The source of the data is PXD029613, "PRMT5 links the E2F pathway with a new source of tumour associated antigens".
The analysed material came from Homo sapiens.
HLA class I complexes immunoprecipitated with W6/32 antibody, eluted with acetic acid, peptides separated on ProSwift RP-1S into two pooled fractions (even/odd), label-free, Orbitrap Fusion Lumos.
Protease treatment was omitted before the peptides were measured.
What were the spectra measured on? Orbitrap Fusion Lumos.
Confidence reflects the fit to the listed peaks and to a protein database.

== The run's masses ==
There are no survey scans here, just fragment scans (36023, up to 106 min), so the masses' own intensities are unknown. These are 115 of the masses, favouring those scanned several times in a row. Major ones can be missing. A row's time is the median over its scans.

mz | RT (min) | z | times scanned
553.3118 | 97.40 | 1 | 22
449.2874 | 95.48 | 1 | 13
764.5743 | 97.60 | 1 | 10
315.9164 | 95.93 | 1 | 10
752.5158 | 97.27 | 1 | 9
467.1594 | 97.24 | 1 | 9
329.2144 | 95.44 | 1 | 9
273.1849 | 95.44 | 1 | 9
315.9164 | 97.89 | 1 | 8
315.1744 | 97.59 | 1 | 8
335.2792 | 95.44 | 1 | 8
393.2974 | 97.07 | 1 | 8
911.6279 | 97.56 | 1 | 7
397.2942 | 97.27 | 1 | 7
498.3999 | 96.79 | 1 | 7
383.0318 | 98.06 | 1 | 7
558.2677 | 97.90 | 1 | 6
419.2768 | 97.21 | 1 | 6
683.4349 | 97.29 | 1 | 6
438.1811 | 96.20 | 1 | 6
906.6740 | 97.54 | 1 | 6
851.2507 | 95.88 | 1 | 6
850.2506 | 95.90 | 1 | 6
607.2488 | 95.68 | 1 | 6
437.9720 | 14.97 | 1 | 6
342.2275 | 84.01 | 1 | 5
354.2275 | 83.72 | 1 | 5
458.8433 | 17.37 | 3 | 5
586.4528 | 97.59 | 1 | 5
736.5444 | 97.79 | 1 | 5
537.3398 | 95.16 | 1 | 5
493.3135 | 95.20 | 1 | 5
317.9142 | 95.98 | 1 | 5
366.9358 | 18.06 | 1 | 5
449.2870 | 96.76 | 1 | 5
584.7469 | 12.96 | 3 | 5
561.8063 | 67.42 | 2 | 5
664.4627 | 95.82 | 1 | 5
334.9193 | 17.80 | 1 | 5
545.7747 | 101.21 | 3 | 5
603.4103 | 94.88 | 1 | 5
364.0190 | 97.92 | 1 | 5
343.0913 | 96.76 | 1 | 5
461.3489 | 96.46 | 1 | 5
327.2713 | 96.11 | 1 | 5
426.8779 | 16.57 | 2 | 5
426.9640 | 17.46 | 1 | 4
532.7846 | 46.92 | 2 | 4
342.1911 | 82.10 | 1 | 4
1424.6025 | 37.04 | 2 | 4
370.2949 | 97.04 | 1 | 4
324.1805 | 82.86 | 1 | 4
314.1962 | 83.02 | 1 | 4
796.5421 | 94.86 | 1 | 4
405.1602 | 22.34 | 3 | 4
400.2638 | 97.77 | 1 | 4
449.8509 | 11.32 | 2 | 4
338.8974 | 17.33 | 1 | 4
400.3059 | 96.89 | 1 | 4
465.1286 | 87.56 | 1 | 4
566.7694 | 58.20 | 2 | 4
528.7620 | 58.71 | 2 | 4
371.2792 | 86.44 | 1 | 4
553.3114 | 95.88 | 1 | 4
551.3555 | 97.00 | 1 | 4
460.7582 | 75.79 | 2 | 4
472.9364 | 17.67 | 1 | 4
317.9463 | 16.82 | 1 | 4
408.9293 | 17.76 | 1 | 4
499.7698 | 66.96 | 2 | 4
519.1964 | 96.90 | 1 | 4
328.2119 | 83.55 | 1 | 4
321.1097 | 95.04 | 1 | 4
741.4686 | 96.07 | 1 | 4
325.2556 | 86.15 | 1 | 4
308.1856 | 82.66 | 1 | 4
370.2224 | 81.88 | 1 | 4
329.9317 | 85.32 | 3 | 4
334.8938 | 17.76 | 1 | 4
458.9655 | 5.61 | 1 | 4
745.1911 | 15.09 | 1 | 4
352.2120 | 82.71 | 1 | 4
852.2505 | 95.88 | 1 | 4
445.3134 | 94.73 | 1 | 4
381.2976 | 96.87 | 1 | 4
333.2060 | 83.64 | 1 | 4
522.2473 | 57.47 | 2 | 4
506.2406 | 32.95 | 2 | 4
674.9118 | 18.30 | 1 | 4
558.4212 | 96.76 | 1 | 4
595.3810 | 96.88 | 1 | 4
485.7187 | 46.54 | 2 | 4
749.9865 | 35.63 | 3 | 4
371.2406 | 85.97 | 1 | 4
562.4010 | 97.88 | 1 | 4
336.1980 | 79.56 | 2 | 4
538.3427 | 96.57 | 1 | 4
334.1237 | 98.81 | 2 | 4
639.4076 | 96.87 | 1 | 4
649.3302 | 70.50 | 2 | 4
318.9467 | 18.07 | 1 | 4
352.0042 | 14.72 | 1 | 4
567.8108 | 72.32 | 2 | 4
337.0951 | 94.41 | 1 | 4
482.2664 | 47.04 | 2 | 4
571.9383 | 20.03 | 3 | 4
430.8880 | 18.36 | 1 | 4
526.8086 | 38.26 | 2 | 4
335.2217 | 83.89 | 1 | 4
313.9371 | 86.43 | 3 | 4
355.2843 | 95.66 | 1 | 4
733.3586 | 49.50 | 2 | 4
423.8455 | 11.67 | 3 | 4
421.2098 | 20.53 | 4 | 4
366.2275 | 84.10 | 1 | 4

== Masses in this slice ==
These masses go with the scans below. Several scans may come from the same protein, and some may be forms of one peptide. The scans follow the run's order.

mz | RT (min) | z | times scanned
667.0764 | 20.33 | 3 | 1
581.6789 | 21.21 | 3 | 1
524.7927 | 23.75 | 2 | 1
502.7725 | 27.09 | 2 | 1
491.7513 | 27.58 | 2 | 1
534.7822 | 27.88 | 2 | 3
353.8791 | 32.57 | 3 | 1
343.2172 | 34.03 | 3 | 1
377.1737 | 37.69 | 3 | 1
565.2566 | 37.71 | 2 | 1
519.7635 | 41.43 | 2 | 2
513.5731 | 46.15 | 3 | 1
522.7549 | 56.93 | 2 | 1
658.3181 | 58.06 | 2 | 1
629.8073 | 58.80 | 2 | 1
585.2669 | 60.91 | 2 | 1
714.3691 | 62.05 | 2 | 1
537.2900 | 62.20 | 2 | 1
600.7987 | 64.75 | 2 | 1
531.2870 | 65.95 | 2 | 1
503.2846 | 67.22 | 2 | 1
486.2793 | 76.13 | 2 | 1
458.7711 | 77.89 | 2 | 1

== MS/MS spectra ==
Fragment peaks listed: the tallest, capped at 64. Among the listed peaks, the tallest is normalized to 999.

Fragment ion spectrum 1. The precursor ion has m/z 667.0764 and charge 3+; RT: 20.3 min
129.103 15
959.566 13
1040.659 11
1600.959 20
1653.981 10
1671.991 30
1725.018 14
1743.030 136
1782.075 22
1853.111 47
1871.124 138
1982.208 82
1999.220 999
Identified fragments:
b2++ 129.10
y9+ 959.57
b11+ 1040.66
y16+ 1600.96
b17+ 1653.98
y17+ 1671.99
y18-H2O+ 1725.02
y18+ 1743.03
b18+ 1782.08
b19+ 1853.11
y19+ 1871.12
precursor+ 1999.22
Sequences that fit:
* KKAAGAGKVTKSAQKAQKAK [strong]

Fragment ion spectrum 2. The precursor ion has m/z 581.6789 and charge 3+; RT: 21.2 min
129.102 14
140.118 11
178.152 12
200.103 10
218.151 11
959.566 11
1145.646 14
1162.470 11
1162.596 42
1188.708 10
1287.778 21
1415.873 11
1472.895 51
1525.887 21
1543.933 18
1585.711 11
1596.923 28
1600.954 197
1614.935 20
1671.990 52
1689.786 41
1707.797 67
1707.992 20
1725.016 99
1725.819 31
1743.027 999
Relative to scan 1, the neutral mass is about 256.19 Da lighter. Shared peaks include that scan's y9+, y16+ and y17+. Moved by the same mass: scan 1's b18+ to 1525.89 (b16+ here), b19+ to 1596.92 (b17+ here).
Identified fragments:
y1-H2O+ 129.10
b3+ 200.10
y2+ 218.15
y9+ 959.57
y11+ 1188.71
y12+ 1287.78
y13+ 1415.87
y14+ 1472.90
b16+ 1525.89
y15+ 1543.93
b17+ 1596.92
y16+ 1600.95
y17+ 1671.99
precursor+ 1743.03
Sequences that fit:
* AAGAGKVTKSAQKAQKAK [very strong]

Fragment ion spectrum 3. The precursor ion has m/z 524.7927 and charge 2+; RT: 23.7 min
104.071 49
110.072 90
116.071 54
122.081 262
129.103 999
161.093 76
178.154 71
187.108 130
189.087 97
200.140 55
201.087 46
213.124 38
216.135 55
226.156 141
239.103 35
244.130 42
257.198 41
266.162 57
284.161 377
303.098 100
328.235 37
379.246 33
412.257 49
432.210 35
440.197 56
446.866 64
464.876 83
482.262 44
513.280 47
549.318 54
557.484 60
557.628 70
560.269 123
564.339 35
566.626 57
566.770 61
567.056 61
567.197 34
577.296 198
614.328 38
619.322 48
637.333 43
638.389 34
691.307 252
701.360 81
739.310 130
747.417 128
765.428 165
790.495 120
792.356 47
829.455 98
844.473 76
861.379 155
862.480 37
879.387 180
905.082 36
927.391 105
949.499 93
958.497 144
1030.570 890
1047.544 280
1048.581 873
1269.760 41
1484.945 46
Identified fragments:
imm(H) 110.07
y2+ 187.11
y3+ 284.16
y4+ 412.26
b4-H2O+ 482.26
y5+ 549.32
b5-H2O+ 619.32
b5+ 637.33
b6-H2O+ 747.42
b6+ 765.43
y7+ 790.50
b7-H2O+ 844.47
b7+ 862.48
precursor+ 1048.58
Sequences that fit:
* EEKLHKPPA [very strong]

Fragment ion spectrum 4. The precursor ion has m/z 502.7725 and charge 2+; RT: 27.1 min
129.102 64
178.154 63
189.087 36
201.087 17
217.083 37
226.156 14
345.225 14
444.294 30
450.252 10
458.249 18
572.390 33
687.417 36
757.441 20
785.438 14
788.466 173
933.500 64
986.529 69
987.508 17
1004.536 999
Identified fragments:
a2+ 189.09
b2+ 217.08
y3+ 345.23
y4+ 444.29
y8-H2O++ 450.25
b8++ 458.25
y5+ 572.39
y6+ 687.42
y7+ 788.47
precursor+ 1004.54
Sequences that fit:
* SETDKVVRA [very strong]

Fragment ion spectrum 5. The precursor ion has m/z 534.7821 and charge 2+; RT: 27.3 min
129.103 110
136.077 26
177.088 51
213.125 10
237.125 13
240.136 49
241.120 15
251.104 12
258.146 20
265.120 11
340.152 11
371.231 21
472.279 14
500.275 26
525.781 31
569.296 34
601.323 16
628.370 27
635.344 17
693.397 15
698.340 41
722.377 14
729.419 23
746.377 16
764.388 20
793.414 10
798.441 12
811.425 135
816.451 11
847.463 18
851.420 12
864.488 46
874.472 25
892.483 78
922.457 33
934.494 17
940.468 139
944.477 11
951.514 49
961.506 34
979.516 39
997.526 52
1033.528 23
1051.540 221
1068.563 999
Identified fragments:
imm(Y) 136.08
y2+ 177.09
b2-H2O+ 240.14
b2-NH3+ 241.12
b2+ 258.15
y3+ 340.15
b3+ 371.23
a4+ 472.28
b4+ 500.28
precursor-H2O++ 525.78
y5+ 569.30
b5+ 628.37
y6+ 698.34
b6+ 729.42
y7-H2O+ 793.41
y7+ 811.43
a7+ 864.49
b7-H2O+ 874.47
b7+ 892.48
y8-H2O+ 922.46
y8+ 940.47
a8+ 951.51
b8-H2O+ 961.51
b8+ 979.52
precursor+ 1068.56
Sequences that fit:
* KELEKTYSA [very strong]

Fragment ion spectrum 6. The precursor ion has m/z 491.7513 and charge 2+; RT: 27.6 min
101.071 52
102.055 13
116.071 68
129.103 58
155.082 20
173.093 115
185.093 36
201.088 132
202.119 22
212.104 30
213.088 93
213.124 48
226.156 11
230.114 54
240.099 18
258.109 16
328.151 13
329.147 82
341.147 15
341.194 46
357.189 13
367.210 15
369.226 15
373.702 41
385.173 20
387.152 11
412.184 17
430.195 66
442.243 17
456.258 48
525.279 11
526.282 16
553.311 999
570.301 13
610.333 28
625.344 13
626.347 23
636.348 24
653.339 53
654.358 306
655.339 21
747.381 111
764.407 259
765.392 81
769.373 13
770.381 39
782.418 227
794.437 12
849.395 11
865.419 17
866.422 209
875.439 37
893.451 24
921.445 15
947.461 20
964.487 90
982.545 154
Identified fragments:
imm(Q) 101.07
imm(E) 102.06
y1+ 116.07
a2+ 173.09
internal PS 185.09
b2+ 201.09
internal QT-CO 202.12
internal QT-H2O 212.10
y2+ 213.12
internal QT 230.11
internal EQ-H2O 240.10
internal EQ 258.11
b3+ 329.15
internal PSR 341.19
y3+ 369.23
b4-H2O+ 412.18
b4+ 430.20
internal TPSR 442.24
y4+ 456.26
y5+ 553.31
y6-H2O+ 636.35
y6+ 654.36
y7-H2O+ 764.41
y7-NH3+ 765.39
b7+ 770.38
y7+ 782.42
y8-H2O+ 893.45
Sequences that fit:
* AEQTPSRPP [very strong]

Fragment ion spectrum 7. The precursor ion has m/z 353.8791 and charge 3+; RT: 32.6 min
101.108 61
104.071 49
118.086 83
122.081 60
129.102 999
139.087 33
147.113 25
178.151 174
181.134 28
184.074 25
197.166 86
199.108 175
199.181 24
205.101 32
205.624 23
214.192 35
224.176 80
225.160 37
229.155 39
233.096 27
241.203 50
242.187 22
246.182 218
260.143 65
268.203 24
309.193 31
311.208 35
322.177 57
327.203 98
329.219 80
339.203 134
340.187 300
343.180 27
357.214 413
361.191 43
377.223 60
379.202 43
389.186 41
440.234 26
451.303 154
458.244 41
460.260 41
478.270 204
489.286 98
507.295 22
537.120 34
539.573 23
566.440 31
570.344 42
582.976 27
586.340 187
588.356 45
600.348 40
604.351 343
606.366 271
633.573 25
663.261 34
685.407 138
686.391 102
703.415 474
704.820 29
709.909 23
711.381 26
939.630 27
Identified fragments:
a1+ 101.11
y1+ 118.09
internal TM-CO 205.10
a2+ 214.19
b2-H2O+ 224.18
b2-NH3+ 225.16
y2-NH3+ 229.16
internal TM 233.10
b2+ 242.19
y2+ 246.18
internal MK 260.14
internal PKT-H2O 309.19
internal PKT 327.20
a3+ 329.22
b3-H2O+ 339.20
b3-NH3+ 340.19
internal KTM-H2O 343.18
b3+ 357.21
internal KTM 361.19
y3+ 377.22
internal PKTM 458.24
y4-H2O+ 460.26
y4+ 478.27
internal KTMK 489.29
internal PKTMK 586.34
y5-H2O+ 588.36
y5+ 606.37
y6-H2O+ 685.41
y6-NH3+ 686.39
y6+ 703.42
Sequences that fit:
* KLDPKTMKV [very strong]

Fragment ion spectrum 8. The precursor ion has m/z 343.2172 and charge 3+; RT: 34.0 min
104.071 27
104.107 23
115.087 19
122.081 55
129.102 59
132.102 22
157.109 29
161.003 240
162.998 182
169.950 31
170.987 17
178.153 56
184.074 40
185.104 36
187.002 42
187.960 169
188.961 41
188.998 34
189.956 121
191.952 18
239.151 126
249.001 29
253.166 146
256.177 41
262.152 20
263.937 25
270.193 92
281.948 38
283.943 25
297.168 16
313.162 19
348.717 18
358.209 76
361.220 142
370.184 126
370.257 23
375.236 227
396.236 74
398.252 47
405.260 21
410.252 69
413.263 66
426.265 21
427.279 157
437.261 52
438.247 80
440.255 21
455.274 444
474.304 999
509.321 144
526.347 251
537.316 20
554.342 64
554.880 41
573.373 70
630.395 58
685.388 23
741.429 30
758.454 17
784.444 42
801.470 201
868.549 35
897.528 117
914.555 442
Identified fragments:
y1+ 132.10
b2-NH3+ 253.17
internal VR 256.18
b2+ 270.19
y3-NH3+ 358.21
a3+ 370.26
y3+ 375.24
b3+ 398.25
b7++ 405.26
a4+ 427.28
b4-H2O+ 437.26
b4-NH3+ 438.25
b4+ 455.27
y4+ 474.30
a5+ 526.35
b5-NH3+ 537.32
b5+ 554.34
y5+ 573.37
y6+ 630.40
y7-NH3+ 741.43
y7+ 758.45
y8-NH3+ 897.53
y8+ 914.56
Sequences that fit:
* IRQGVVRSL [very strong]

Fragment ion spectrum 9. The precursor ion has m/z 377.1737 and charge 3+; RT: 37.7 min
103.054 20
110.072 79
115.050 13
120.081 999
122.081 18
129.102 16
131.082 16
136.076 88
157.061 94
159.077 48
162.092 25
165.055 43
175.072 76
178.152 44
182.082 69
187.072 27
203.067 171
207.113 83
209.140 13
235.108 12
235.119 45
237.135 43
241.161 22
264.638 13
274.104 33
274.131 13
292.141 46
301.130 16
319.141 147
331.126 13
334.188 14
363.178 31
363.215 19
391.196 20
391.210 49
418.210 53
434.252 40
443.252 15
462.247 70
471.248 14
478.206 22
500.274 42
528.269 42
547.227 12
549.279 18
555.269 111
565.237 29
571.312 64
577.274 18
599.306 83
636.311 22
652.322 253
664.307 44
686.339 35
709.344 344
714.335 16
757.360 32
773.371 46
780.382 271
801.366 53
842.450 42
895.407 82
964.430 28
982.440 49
Identified fragments:
imm(H) 110.07
imm(F) 120.08
imm(Y) 136.08
internal DA-CO 159.08
internal SD-CO 175.07
y1+ 182.08
internal DA 187.07
internal SD 203.07
a2+ 207.11
internal HV-CO 209.14
b2+ 235.11
internal PH 235.12
internal HV 237.14
internal SDA 274.10
internal GPH 292.14
y2-H2O+ 301.13
y2+ 319.14
internal SDAG 331.13
internal PHV 334.19
internal AGPH 363.18
internal GPHV 391.21
y3+ 418.21
internal PHVH 471.25
y4+ 555.27
y5+ 652.32
y6+ 709.34
y7+ 780.38
y8+ 895.41
y9-H2O+ 964.43
y9+ 982.44
Sequences that fit:
* FSDAGPHVHY [very strong]

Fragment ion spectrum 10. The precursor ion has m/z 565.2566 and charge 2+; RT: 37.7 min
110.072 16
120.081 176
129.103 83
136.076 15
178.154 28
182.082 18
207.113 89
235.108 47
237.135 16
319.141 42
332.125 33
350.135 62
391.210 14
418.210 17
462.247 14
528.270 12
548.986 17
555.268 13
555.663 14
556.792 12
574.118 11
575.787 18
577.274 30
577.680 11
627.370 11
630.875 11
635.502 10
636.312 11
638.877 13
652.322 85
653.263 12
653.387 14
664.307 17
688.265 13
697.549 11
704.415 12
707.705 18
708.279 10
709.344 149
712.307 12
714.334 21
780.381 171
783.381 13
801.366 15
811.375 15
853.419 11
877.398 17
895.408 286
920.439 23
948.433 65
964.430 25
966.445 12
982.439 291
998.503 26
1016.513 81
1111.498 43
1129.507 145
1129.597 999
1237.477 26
The same neutral mass as scan 9, in a different charge state and at about the same time. The peaks in common include scan 9's y2+, y3+, y4+, y5+, y6+, y7+, y8+ and y9+.
Identified fragments:
imm(H) 110.07
imm(F) 120.08
imm(Y) 136.08
y1+ 182.08
a2+ 207.11
b2+ 235.11
internal HV 237.14
y2+ 319.14
b3-H2O+ 332.13
b3+ 350.14
internal GPHV 391.21
y3+ 418.21
y4+ 555.27
y5+ 652.32
y6+ 709.34
b7+ 712.31
y7+ 780.38
a8+ 783.38
b8+ 811.38
y8-H2O+ 877.40
y8+ 895.41
a9+ 920.44
b9+ 948.43
y9-H2O+ 964.43
y9+ 982.44
precursor+ 1129.51
Sequences that fit:
* FSDAGPHVHY [very strong]

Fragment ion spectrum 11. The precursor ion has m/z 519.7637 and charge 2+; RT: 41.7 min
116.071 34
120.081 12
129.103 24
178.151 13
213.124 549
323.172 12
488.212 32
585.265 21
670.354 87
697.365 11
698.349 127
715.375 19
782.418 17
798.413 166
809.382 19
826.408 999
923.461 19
Identified fragments:
y1+ 116.07
y2+ 213.12
y3-H2O+ 323.17
b4+ 488.21
b5+ 585.27
a6+ 670.35
b6+ 698.35
a7+ 798.41
b7-NH3+ 809.38
b7+ 826.41
b8+ 923.46
Sequences that fit:
* SERDPIQPP [very strong]

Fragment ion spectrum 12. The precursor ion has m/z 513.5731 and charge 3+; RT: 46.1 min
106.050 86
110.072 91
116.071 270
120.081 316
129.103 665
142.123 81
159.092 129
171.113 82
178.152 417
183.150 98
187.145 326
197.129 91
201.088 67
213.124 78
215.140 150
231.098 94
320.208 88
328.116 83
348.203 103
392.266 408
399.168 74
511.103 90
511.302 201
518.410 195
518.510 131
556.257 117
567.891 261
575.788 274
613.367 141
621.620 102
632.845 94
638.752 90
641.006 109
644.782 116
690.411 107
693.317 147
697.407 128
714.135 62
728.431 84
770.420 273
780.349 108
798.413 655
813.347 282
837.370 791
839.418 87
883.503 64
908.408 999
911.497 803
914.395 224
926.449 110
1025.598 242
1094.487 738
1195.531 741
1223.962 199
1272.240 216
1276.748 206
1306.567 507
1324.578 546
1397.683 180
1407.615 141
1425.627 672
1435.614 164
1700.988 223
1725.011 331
Identified fragments:
imm(H) 110.07
imm(W) 159.09
a2+ 187.15
b2-H2O+ 197.13
b2+ 215.14
y4+ 556.26
y5+ 693.32
y6+ 780.35
y7+ 837.37
y8+ 908.41
y9+ 1094.49
y10+ 1195.53
y11-H2O+ 1306.57
y11+ 1324.58
y12-H2O+ 1407.62
y12+ 1425.63
Sequences that fit:
* LTETWAGSHSMRY [very strong]

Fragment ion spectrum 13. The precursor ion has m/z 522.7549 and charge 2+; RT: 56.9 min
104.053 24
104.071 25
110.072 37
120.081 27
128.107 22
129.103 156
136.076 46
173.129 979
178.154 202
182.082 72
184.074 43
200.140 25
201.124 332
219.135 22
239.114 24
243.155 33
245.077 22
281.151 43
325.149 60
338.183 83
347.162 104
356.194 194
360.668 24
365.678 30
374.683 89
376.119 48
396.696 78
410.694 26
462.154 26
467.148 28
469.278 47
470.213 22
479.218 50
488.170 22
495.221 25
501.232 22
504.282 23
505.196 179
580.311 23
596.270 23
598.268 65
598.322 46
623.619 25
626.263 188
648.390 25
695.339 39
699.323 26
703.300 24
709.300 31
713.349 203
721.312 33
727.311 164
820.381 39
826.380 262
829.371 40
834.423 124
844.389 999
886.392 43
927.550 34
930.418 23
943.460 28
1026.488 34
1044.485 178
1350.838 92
Identified fragments:
imm(M) 104.05
imm(H) 110.07
a2+ 173.13
b2+ 201.12
y2+ 219.14
internal HT 239.11
internal DE 245.08
y3-H2O+ 338.18
y3+ 356.19
internal MDE 376.12
y4+ 469.28
internal DEIH 495.22
y5-H2O+ 580.31
y5+ 598.32
y6-H2O+ 695.34
y6+ 713.35
b7+ 826.38
y7+ 844.39
y8+ 943.46
Sequences that fit:
* TVMDEIHTV [very strong]

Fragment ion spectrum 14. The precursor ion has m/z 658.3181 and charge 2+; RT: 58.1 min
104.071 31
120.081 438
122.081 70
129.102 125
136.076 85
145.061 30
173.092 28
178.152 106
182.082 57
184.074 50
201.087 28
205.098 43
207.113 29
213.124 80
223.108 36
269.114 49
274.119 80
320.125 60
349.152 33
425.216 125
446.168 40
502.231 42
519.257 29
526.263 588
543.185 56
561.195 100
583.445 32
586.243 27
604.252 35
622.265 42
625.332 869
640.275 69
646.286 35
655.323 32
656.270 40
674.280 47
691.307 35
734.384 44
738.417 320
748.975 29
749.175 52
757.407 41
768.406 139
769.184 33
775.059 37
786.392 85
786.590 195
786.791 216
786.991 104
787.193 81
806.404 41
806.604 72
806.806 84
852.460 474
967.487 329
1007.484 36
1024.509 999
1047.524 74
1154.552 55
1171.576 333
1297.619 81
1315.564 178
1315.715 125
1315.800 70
Identified fragments:
imm(F) 120.08
imm(Y) 136.08
b2+ 145.06
y1+ 182.08
internal FG 205.10
y2+ 269.11
b3-H2O+ 274.12
internal FGD 320.13
b4+ 349.15
y3+ 425.22
b5-H2O+ 446.17
y4+ 526.26
b6-NH3+ 561.20
y5+ 625.33
b7-NH3+ 674.28
b7+ 691.31
y6+ 738.42
y7+ 852.46
y8+ 967.49
y9-NH3+ 1007.48
y9+ 1024.51
b10+ 1047.52
y10-NH3+ 1154.55
y10+ 1171.58
Sequences that fit:
* GSFGDNLVTRSY [very strong]

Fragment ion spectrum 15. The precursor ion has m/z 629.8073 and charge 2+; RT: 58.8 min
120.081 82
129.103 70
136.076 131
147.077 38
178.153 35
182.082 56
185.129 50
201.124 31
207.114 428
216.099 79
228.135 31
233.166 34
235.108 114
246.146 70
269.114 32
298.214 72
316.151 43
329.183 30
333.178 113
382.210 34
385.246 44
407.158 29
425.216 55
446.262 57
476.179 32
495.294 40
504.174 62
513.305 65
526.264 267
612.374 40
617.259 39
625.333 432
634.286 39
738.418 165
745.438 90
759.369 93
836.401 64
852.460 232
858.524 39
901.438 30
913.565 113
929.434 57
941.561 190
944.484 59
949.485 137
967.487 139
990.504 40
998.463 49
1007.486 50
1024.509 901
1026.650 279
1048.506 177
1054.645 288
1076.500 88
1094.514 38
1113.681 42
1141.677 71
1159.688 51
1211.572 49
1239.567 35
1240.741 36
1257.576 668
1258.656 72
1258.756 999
Relative to scan 14, this peptide measures about 57.02 Da lighter. Recurring here: that scan's y2+, y3+, y4+, y5+, y6+, y7+, y8+ and y9+. Moved by the same mass: scan 14's b7+ to 634.29 (b6+ here), b10+ to 990.50 (b9+ here).
Identified fragments:
imm(F) 120.08
imm(Y) 136.08
y1+ 182.08
internal VT 201.12
a2+ 207.11
internal NL 228.14
b2+ 235.11
y2+ 269.11
b4+ 407.16
y3+ 425.22
b5-NH3+ 504.17
y4+ 526.26
b6-NH3+ 617.26
y5+ 625.33
b6+ 634.29
y6+ 738.42
y7+ 852.46
y8-H2O+ 949.49
y8+ 967.49
b9+ 990.50
y9-NH3+ 1007.49
y9+ 1024.51
Sequences that fit:
* SFGDNLVTRSY [very strong]

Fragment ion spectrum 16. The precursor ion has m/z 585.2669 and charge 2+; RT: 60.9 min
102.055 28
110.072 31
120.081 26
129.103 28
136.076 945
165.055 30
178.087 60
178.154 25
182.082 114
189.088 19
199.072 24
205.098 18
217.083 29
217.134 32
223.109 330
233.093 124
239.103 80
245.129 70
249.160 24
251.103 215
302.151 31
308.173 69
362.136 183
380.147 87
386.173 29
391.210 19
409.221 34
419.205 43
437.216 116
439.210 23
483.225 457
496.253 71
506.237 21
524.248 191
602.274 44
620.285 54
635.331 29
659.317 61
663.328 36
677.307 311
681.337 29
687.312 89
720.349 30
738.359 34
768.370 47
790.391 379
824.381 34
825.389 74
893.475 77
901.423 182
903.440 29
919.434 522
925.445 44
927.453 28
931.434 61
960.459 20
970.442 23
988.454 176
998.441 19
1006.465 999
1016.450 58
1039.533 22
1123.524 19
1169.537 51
Identified fragments:
imm(E) 102.06
imm(H) 110.07
imm(F) 120.08
imm(Y) 136.08
y1+ 182.08
internal SE-CO 189.09
internal SE-H2O 199.07
internal FG 205.10
internal SE 217.08
internal PF-CO 217.13
a2+ 223.11
b2-H2O+ 233.09
y2+ 239.10
internal PF 245.13
b2+ 251.10
internal PFG 302.15
internal LGH 308.17
b3-H2O+ 362.14
b3+ 380.15
y3+ 386.17
internal ELGH 437.22
internal GHPF 439.21
y4+ 483.23
y5+ 620.29
a6+ 659.32
y6+ 677.31
b6+ 687.31
y7+ 790.39
y8-H2O+ 901.42
a8+ 903.44
y8+ 919.43
b8+ 931.43
a9+ 960.46
b9-H2O+ 970.44
b9+ 988.45
y9+ 1006.47
precursor+ 1169.54
Sequences that fit:
* YSELGHPFGY [very strong]

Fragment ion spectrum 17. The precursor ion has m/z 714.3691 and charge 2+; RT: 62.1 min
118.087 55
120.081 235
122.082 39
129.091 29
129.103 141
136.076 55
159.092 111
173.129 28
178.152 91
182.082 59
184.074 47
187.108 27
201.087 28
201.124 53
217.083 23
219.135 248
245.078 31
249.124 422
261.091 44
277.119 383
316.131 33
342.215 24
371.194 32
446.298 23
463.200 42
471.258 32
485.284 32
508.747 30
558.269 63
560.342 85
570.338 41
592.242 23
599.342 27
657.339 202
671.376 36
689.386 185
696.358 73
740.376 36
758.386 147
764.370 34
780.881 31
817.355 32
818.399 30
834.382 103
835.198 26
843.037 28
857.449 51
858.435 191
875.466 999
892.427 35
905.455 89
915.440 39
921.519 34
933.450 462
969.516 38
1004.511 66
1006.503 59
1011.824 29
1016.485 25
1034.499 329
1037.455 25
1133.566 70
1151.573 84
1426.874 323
Identified fragments: none
Sequences that fit: no reliable match

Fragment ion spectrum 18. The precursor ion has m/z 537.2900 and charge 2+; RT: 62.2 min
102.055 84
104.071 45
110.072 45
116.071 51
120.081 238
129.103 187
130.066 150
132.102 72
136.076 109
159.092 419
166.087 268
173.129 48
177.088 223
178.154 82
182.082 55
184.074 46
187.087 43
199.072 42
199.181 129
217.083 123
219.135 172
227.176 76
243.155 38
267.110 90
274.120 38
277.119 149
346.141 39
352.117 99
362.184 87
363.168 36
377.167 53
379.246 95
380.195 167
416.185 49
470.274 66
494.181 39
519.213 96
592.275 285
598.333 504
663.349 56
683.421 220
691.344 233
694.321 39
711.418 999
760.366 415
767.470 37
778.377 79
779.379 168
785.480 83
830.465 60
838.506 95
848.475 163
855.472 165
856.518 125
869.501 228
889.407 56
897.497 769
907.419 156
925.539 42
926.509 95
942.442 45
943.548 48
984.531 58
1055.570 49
Identified fragments:
imm(E) 102.06
imm(W) 159.09
y2+ 177.09
y3+ 363.17
b4+ 470.27
b5+ 598.33
a6+ 683.42
b6+ 711.42
a7+ 869.50
b7+ 897.50
b8+ 984.53
Sequences that fit:
* REALQLWSA [very strong]

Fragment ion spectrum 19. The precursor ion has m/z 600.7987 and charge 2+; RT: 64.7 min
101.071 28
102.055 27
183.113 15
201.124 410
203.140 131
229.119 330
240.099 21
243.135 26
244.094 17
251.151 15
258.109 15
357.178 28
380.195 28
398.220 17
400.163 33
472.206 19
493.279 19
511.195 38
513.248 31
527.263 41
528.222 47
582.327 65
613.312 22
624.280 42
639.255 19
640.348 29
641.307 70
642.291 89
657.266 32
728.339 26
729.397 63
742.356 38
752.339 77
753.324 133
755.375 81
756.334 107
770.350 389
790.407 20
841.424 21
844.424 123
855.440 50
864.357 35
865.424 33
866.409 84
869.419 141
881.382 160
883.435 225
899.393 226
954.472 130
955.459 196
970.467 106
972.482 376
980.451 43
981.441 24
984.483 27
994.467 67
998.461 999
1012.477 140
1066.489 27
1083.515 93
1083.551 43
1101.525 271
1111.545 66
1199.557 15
Identified fragments:
imm(Q) 101.07
imm(E) 102.06
a2+ 201.12
y2+ 203.14
b2+ 229.12
internal EQ-H2O 240.10
internal LE 243.14
internal QD 244.09
internal HL 251.15
internal EQ 258.11
b3+ 357.18
internal HLE 380.20
internal FHL 398.22
internal DFH 400.16
b4+ 472.21
internal HLEI 493.28
internal DFHL 513.25
internal FHLE 527.26
internal QDFH 528.22
y5+ 582.33
a6+ 728.34
y6+ 729.40
b6+ 756.33
a7+ 841.42
y7+ 844.42
b7+ 869.42
y8-H2O+ 954.47
y8-NH3+ 955.46
a8+ 970.47
y8+ 972.48
b8-H2O+ 980.45
b8-NH3+ 981.44
b8+ 998.46
y9-H2O+ 1083.52
a9+ 1083.55
y9+ 1101.53
b9+ 1111.55
Sequences that fit:
* VEQDFHLEIA [very strong]

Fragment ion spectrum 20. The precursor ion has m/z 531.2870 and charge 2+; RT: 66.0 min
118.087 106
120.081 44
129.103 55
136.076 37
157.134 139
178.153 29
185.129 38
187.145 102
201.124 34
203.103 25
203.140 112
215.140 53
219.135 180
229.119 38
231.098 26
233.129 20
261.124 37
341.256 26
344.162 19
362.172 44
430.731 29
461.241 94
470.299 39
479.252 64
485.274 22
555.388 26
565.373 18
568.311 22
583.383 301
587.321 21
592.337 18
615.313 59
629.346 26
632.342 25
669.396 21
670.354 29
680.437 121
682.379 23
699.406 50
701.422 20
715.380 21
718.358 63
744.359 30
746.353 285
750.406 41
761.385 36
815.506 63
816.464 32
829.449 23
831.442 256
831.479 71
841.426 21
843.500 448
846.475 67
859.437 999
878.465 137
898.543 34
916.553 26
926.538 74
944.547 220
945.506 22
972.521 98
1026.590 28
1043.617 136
Identified fragments:
y2-H2O+ 185.13
a2+ 203.10
y2+ 203.14
b2+ 231.10
a5+ 587.32
b5+ 615.31
a6+ 718.36
b6+ 746.35
a7+ 831.44
y7+ 831.48
b7-H2O+ 841.43
b7+ 859.44
b8+ 972.52
Sequences that fit:
* TEIRDMLLA [very strong]
Likely interfering peptide: KLVELPYTV (2+), giving y1+ 118.09, y2+ 219.14, b3+ 341.26, b4+ 470.30, y4+ 479.25, b5+ 583.38, y5+ 592.34, b6+ 680.44, b7+ 843.50, b8+ 944.55

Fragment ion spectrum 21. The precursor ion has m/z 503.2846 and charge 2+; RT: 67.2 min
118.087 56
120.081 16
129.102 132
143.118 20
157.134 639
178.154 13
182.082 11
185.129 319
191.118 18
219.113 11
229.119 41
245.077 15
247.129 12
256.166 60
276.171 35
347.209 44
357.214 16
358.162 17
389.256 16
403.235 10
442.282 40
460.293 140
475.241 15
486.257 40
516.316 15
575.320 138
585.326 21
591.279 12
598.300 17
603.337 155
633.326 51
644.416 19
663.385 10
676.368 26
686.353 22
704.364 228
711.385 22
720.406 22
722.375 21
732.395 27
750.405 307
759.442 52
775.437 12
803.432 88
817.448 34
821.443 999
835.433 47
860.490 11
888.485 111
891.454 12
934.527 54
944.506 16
Identified fragments:
y1+ 118.09
imm(F) 120.08
a2+ 157.13
b2+ 185.13
internal AF-CO 191.12
internal AF 219.11
y2-H2O+ 229.12
internal DE 245.08
y2+ 247.13
b3+ 256.17
internal FK 276.17
internal AFK 347.21
internal KLD 357.21
internal LDE 358.16
internal FKL 389.26
b4+ 403.24
internal LAFK 460.29
y4+ 475.24
internal KLDE 486.26
y5-H2O+ 585.33
y5+ 603.34
b6+ 644.42
y6-H2O+ 732.40
y6+ 750.41
b7+ 759.44
y7-H2O+ 803.43
y7+ 821.44
a8+ 860.49
b8+ 888.49
y8+ 934.53
Sequences that fit:
* ALAFKLDEV [very strong]

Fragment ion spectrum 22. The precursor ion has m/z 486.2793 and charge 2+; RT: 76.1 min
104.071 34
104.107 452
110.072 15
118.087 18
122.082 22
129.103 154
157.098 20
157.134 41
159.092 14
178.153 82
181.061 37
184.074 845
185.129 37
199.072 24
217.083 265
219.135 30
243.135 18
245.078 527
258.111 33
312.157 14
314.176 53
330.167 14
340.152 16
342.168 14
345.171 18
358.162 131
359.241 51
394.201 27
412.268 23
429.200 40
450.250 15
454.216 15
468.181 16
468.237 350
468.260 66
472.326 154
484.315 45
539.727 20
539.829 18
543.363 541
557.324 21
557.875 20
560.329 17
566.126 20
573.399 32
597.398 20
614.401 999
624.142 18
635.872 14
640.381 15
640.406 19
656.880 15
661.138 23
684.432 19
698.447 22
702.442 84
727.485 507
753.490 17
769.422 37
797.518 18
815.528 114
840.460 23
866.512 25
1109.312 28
Identified fragments:
y2-H2O+ 185.13
a2+ 217.08
internal EL 243.14
b2+ 245.08
a3+ 330.17
b3-H2O+ 340.15
b3+ 358.16
y3+ 359.24
internal AALR 412.27
b4+ 429.20
y4+ 472.33
y5+ 543.36
y6+ 614.40
y7+ 727.49
b7+ 769.42
b8+ 840.46
Sequences that fit:
* DELAALRAL [very strong]

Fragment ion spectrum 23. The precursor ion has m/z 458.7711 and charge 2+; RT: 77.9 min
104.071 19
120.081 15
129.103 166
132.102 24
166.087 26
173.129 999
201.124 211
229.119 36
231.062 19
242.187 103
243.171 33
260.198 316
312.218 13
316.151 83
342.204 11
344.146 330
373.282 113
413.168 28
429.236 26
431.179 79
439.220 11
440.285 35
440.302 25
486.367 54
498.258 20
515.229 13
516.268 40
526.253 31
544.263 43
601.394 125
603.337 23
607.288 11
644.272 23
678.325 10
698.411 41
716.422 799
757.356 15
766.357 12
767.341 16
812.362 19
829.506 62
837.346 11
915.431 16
Identified fragments:
y1+ 132.10
a2+ 173.13
b2+ 201.12
internal LD 229.12
internal DD 231.06
y2-H2O+ 242.19
y2-NH3+ 243.17
y2+ 260.20
b3+ 316.15
internal DII 342.20
internal LDD 344.15
y3+ 373.28
b4-H2O+ 413.17
b4+ 431.18
y4+ 486.37
a5+ 516.27
b5-H2O+ 526.25
b5+ 544.26
y5+ 601.39
y6-H2O+ 698.41
y6+ 716.42
y7+ 829.51
Sequences that fit:
* SLDDIIKL [very strong]

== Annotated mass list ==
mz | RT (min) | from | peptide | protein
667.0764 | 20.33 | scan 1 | KKAAGAGKVTKSAQKAQKAK | EEF1A1 (or a close relative)
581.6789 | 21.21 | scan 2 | AAGAGKVTKSAQKAQKAK | EEF1A1 (or a close relative)
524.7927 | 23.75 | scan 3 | EEKLHKPPA | SLC16A3
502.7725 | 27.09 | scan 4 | SETDKVVRA | ARVCF
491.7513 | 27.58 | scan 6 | AEQTPSRPP | BCL9L
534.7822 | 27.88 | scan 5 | KELEKTYSA | LMNA
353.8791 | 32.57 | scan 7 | KLDPKTMKV | CCAR1
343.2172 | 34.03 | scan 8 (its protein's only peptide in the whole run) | IRQGVVRSL | DCP1B (rests on one peptide)
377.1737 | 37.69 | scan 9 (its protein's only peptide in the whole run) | FSDAGPHVHY | FGF19 (rests on one peptide)
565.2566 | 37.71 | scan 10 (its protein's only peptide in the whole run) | FSDAGPHVHY | FGF19 (rests on one peptide)
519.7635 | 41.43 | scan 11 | SERDPIQPP | USP19
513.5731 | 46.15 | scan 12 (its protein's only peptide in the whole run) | LTETWAGSHSMRY | HLA-B (or a close relative) (rests on one peptide)
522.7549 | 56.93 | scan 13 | TVMDEIHTV | CCAR1
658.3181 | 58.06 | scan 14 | GSFGDNLVTRSY | LMNA
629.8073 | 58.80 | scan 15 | SFGDNLVTRSY | LMNA
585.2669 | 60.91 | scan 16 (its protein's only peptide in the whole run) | YSELGHPFGY | INTS6 (rests on one peptide)
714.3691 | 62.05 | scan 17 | no label | -
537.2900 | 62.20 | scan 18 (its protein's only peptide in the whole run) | REALQLWSA | FN3KRP (rests on one peptide)
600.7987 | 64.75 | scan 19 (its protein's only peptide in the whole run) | VEQDFHLEIA | TWF2 (rests on one peptide)
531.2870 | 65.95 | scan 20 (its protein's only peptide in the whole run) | TEIRDMLLA | RPLP0P6 (or a close relative) (rests on one peptide)
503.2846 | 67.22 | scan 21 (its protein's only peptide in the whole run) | ALAFKLDEV | SLC10A4 (rests on one peptide)
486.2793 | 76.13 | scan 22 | DELAALRAL | NES
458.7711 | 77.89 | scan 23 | SLDDIIKL | ALYREF (or a close relative)

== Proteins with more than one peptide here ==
- Scans 1 and 2: 2 peptides of Elongation factor 1-alpha 1 (EEF1A1, P68104). These scans cover residues 443-462 of its 462 residues. Each could also come from a close relative.
- Scans 5, 14 and 15: 3 peptides of Prelamin-A/C (LMNA, P02545). These scans cover residues 261-269 and 635-646 of its 664 residues.
- Scans 7 and 13: 2 peptides of Cell division cycle and apoptosis regulator protein 1 (CCAR1, Q8IX12). These scans cover residues 633-641 and 1120-1128 of its 1150 residues.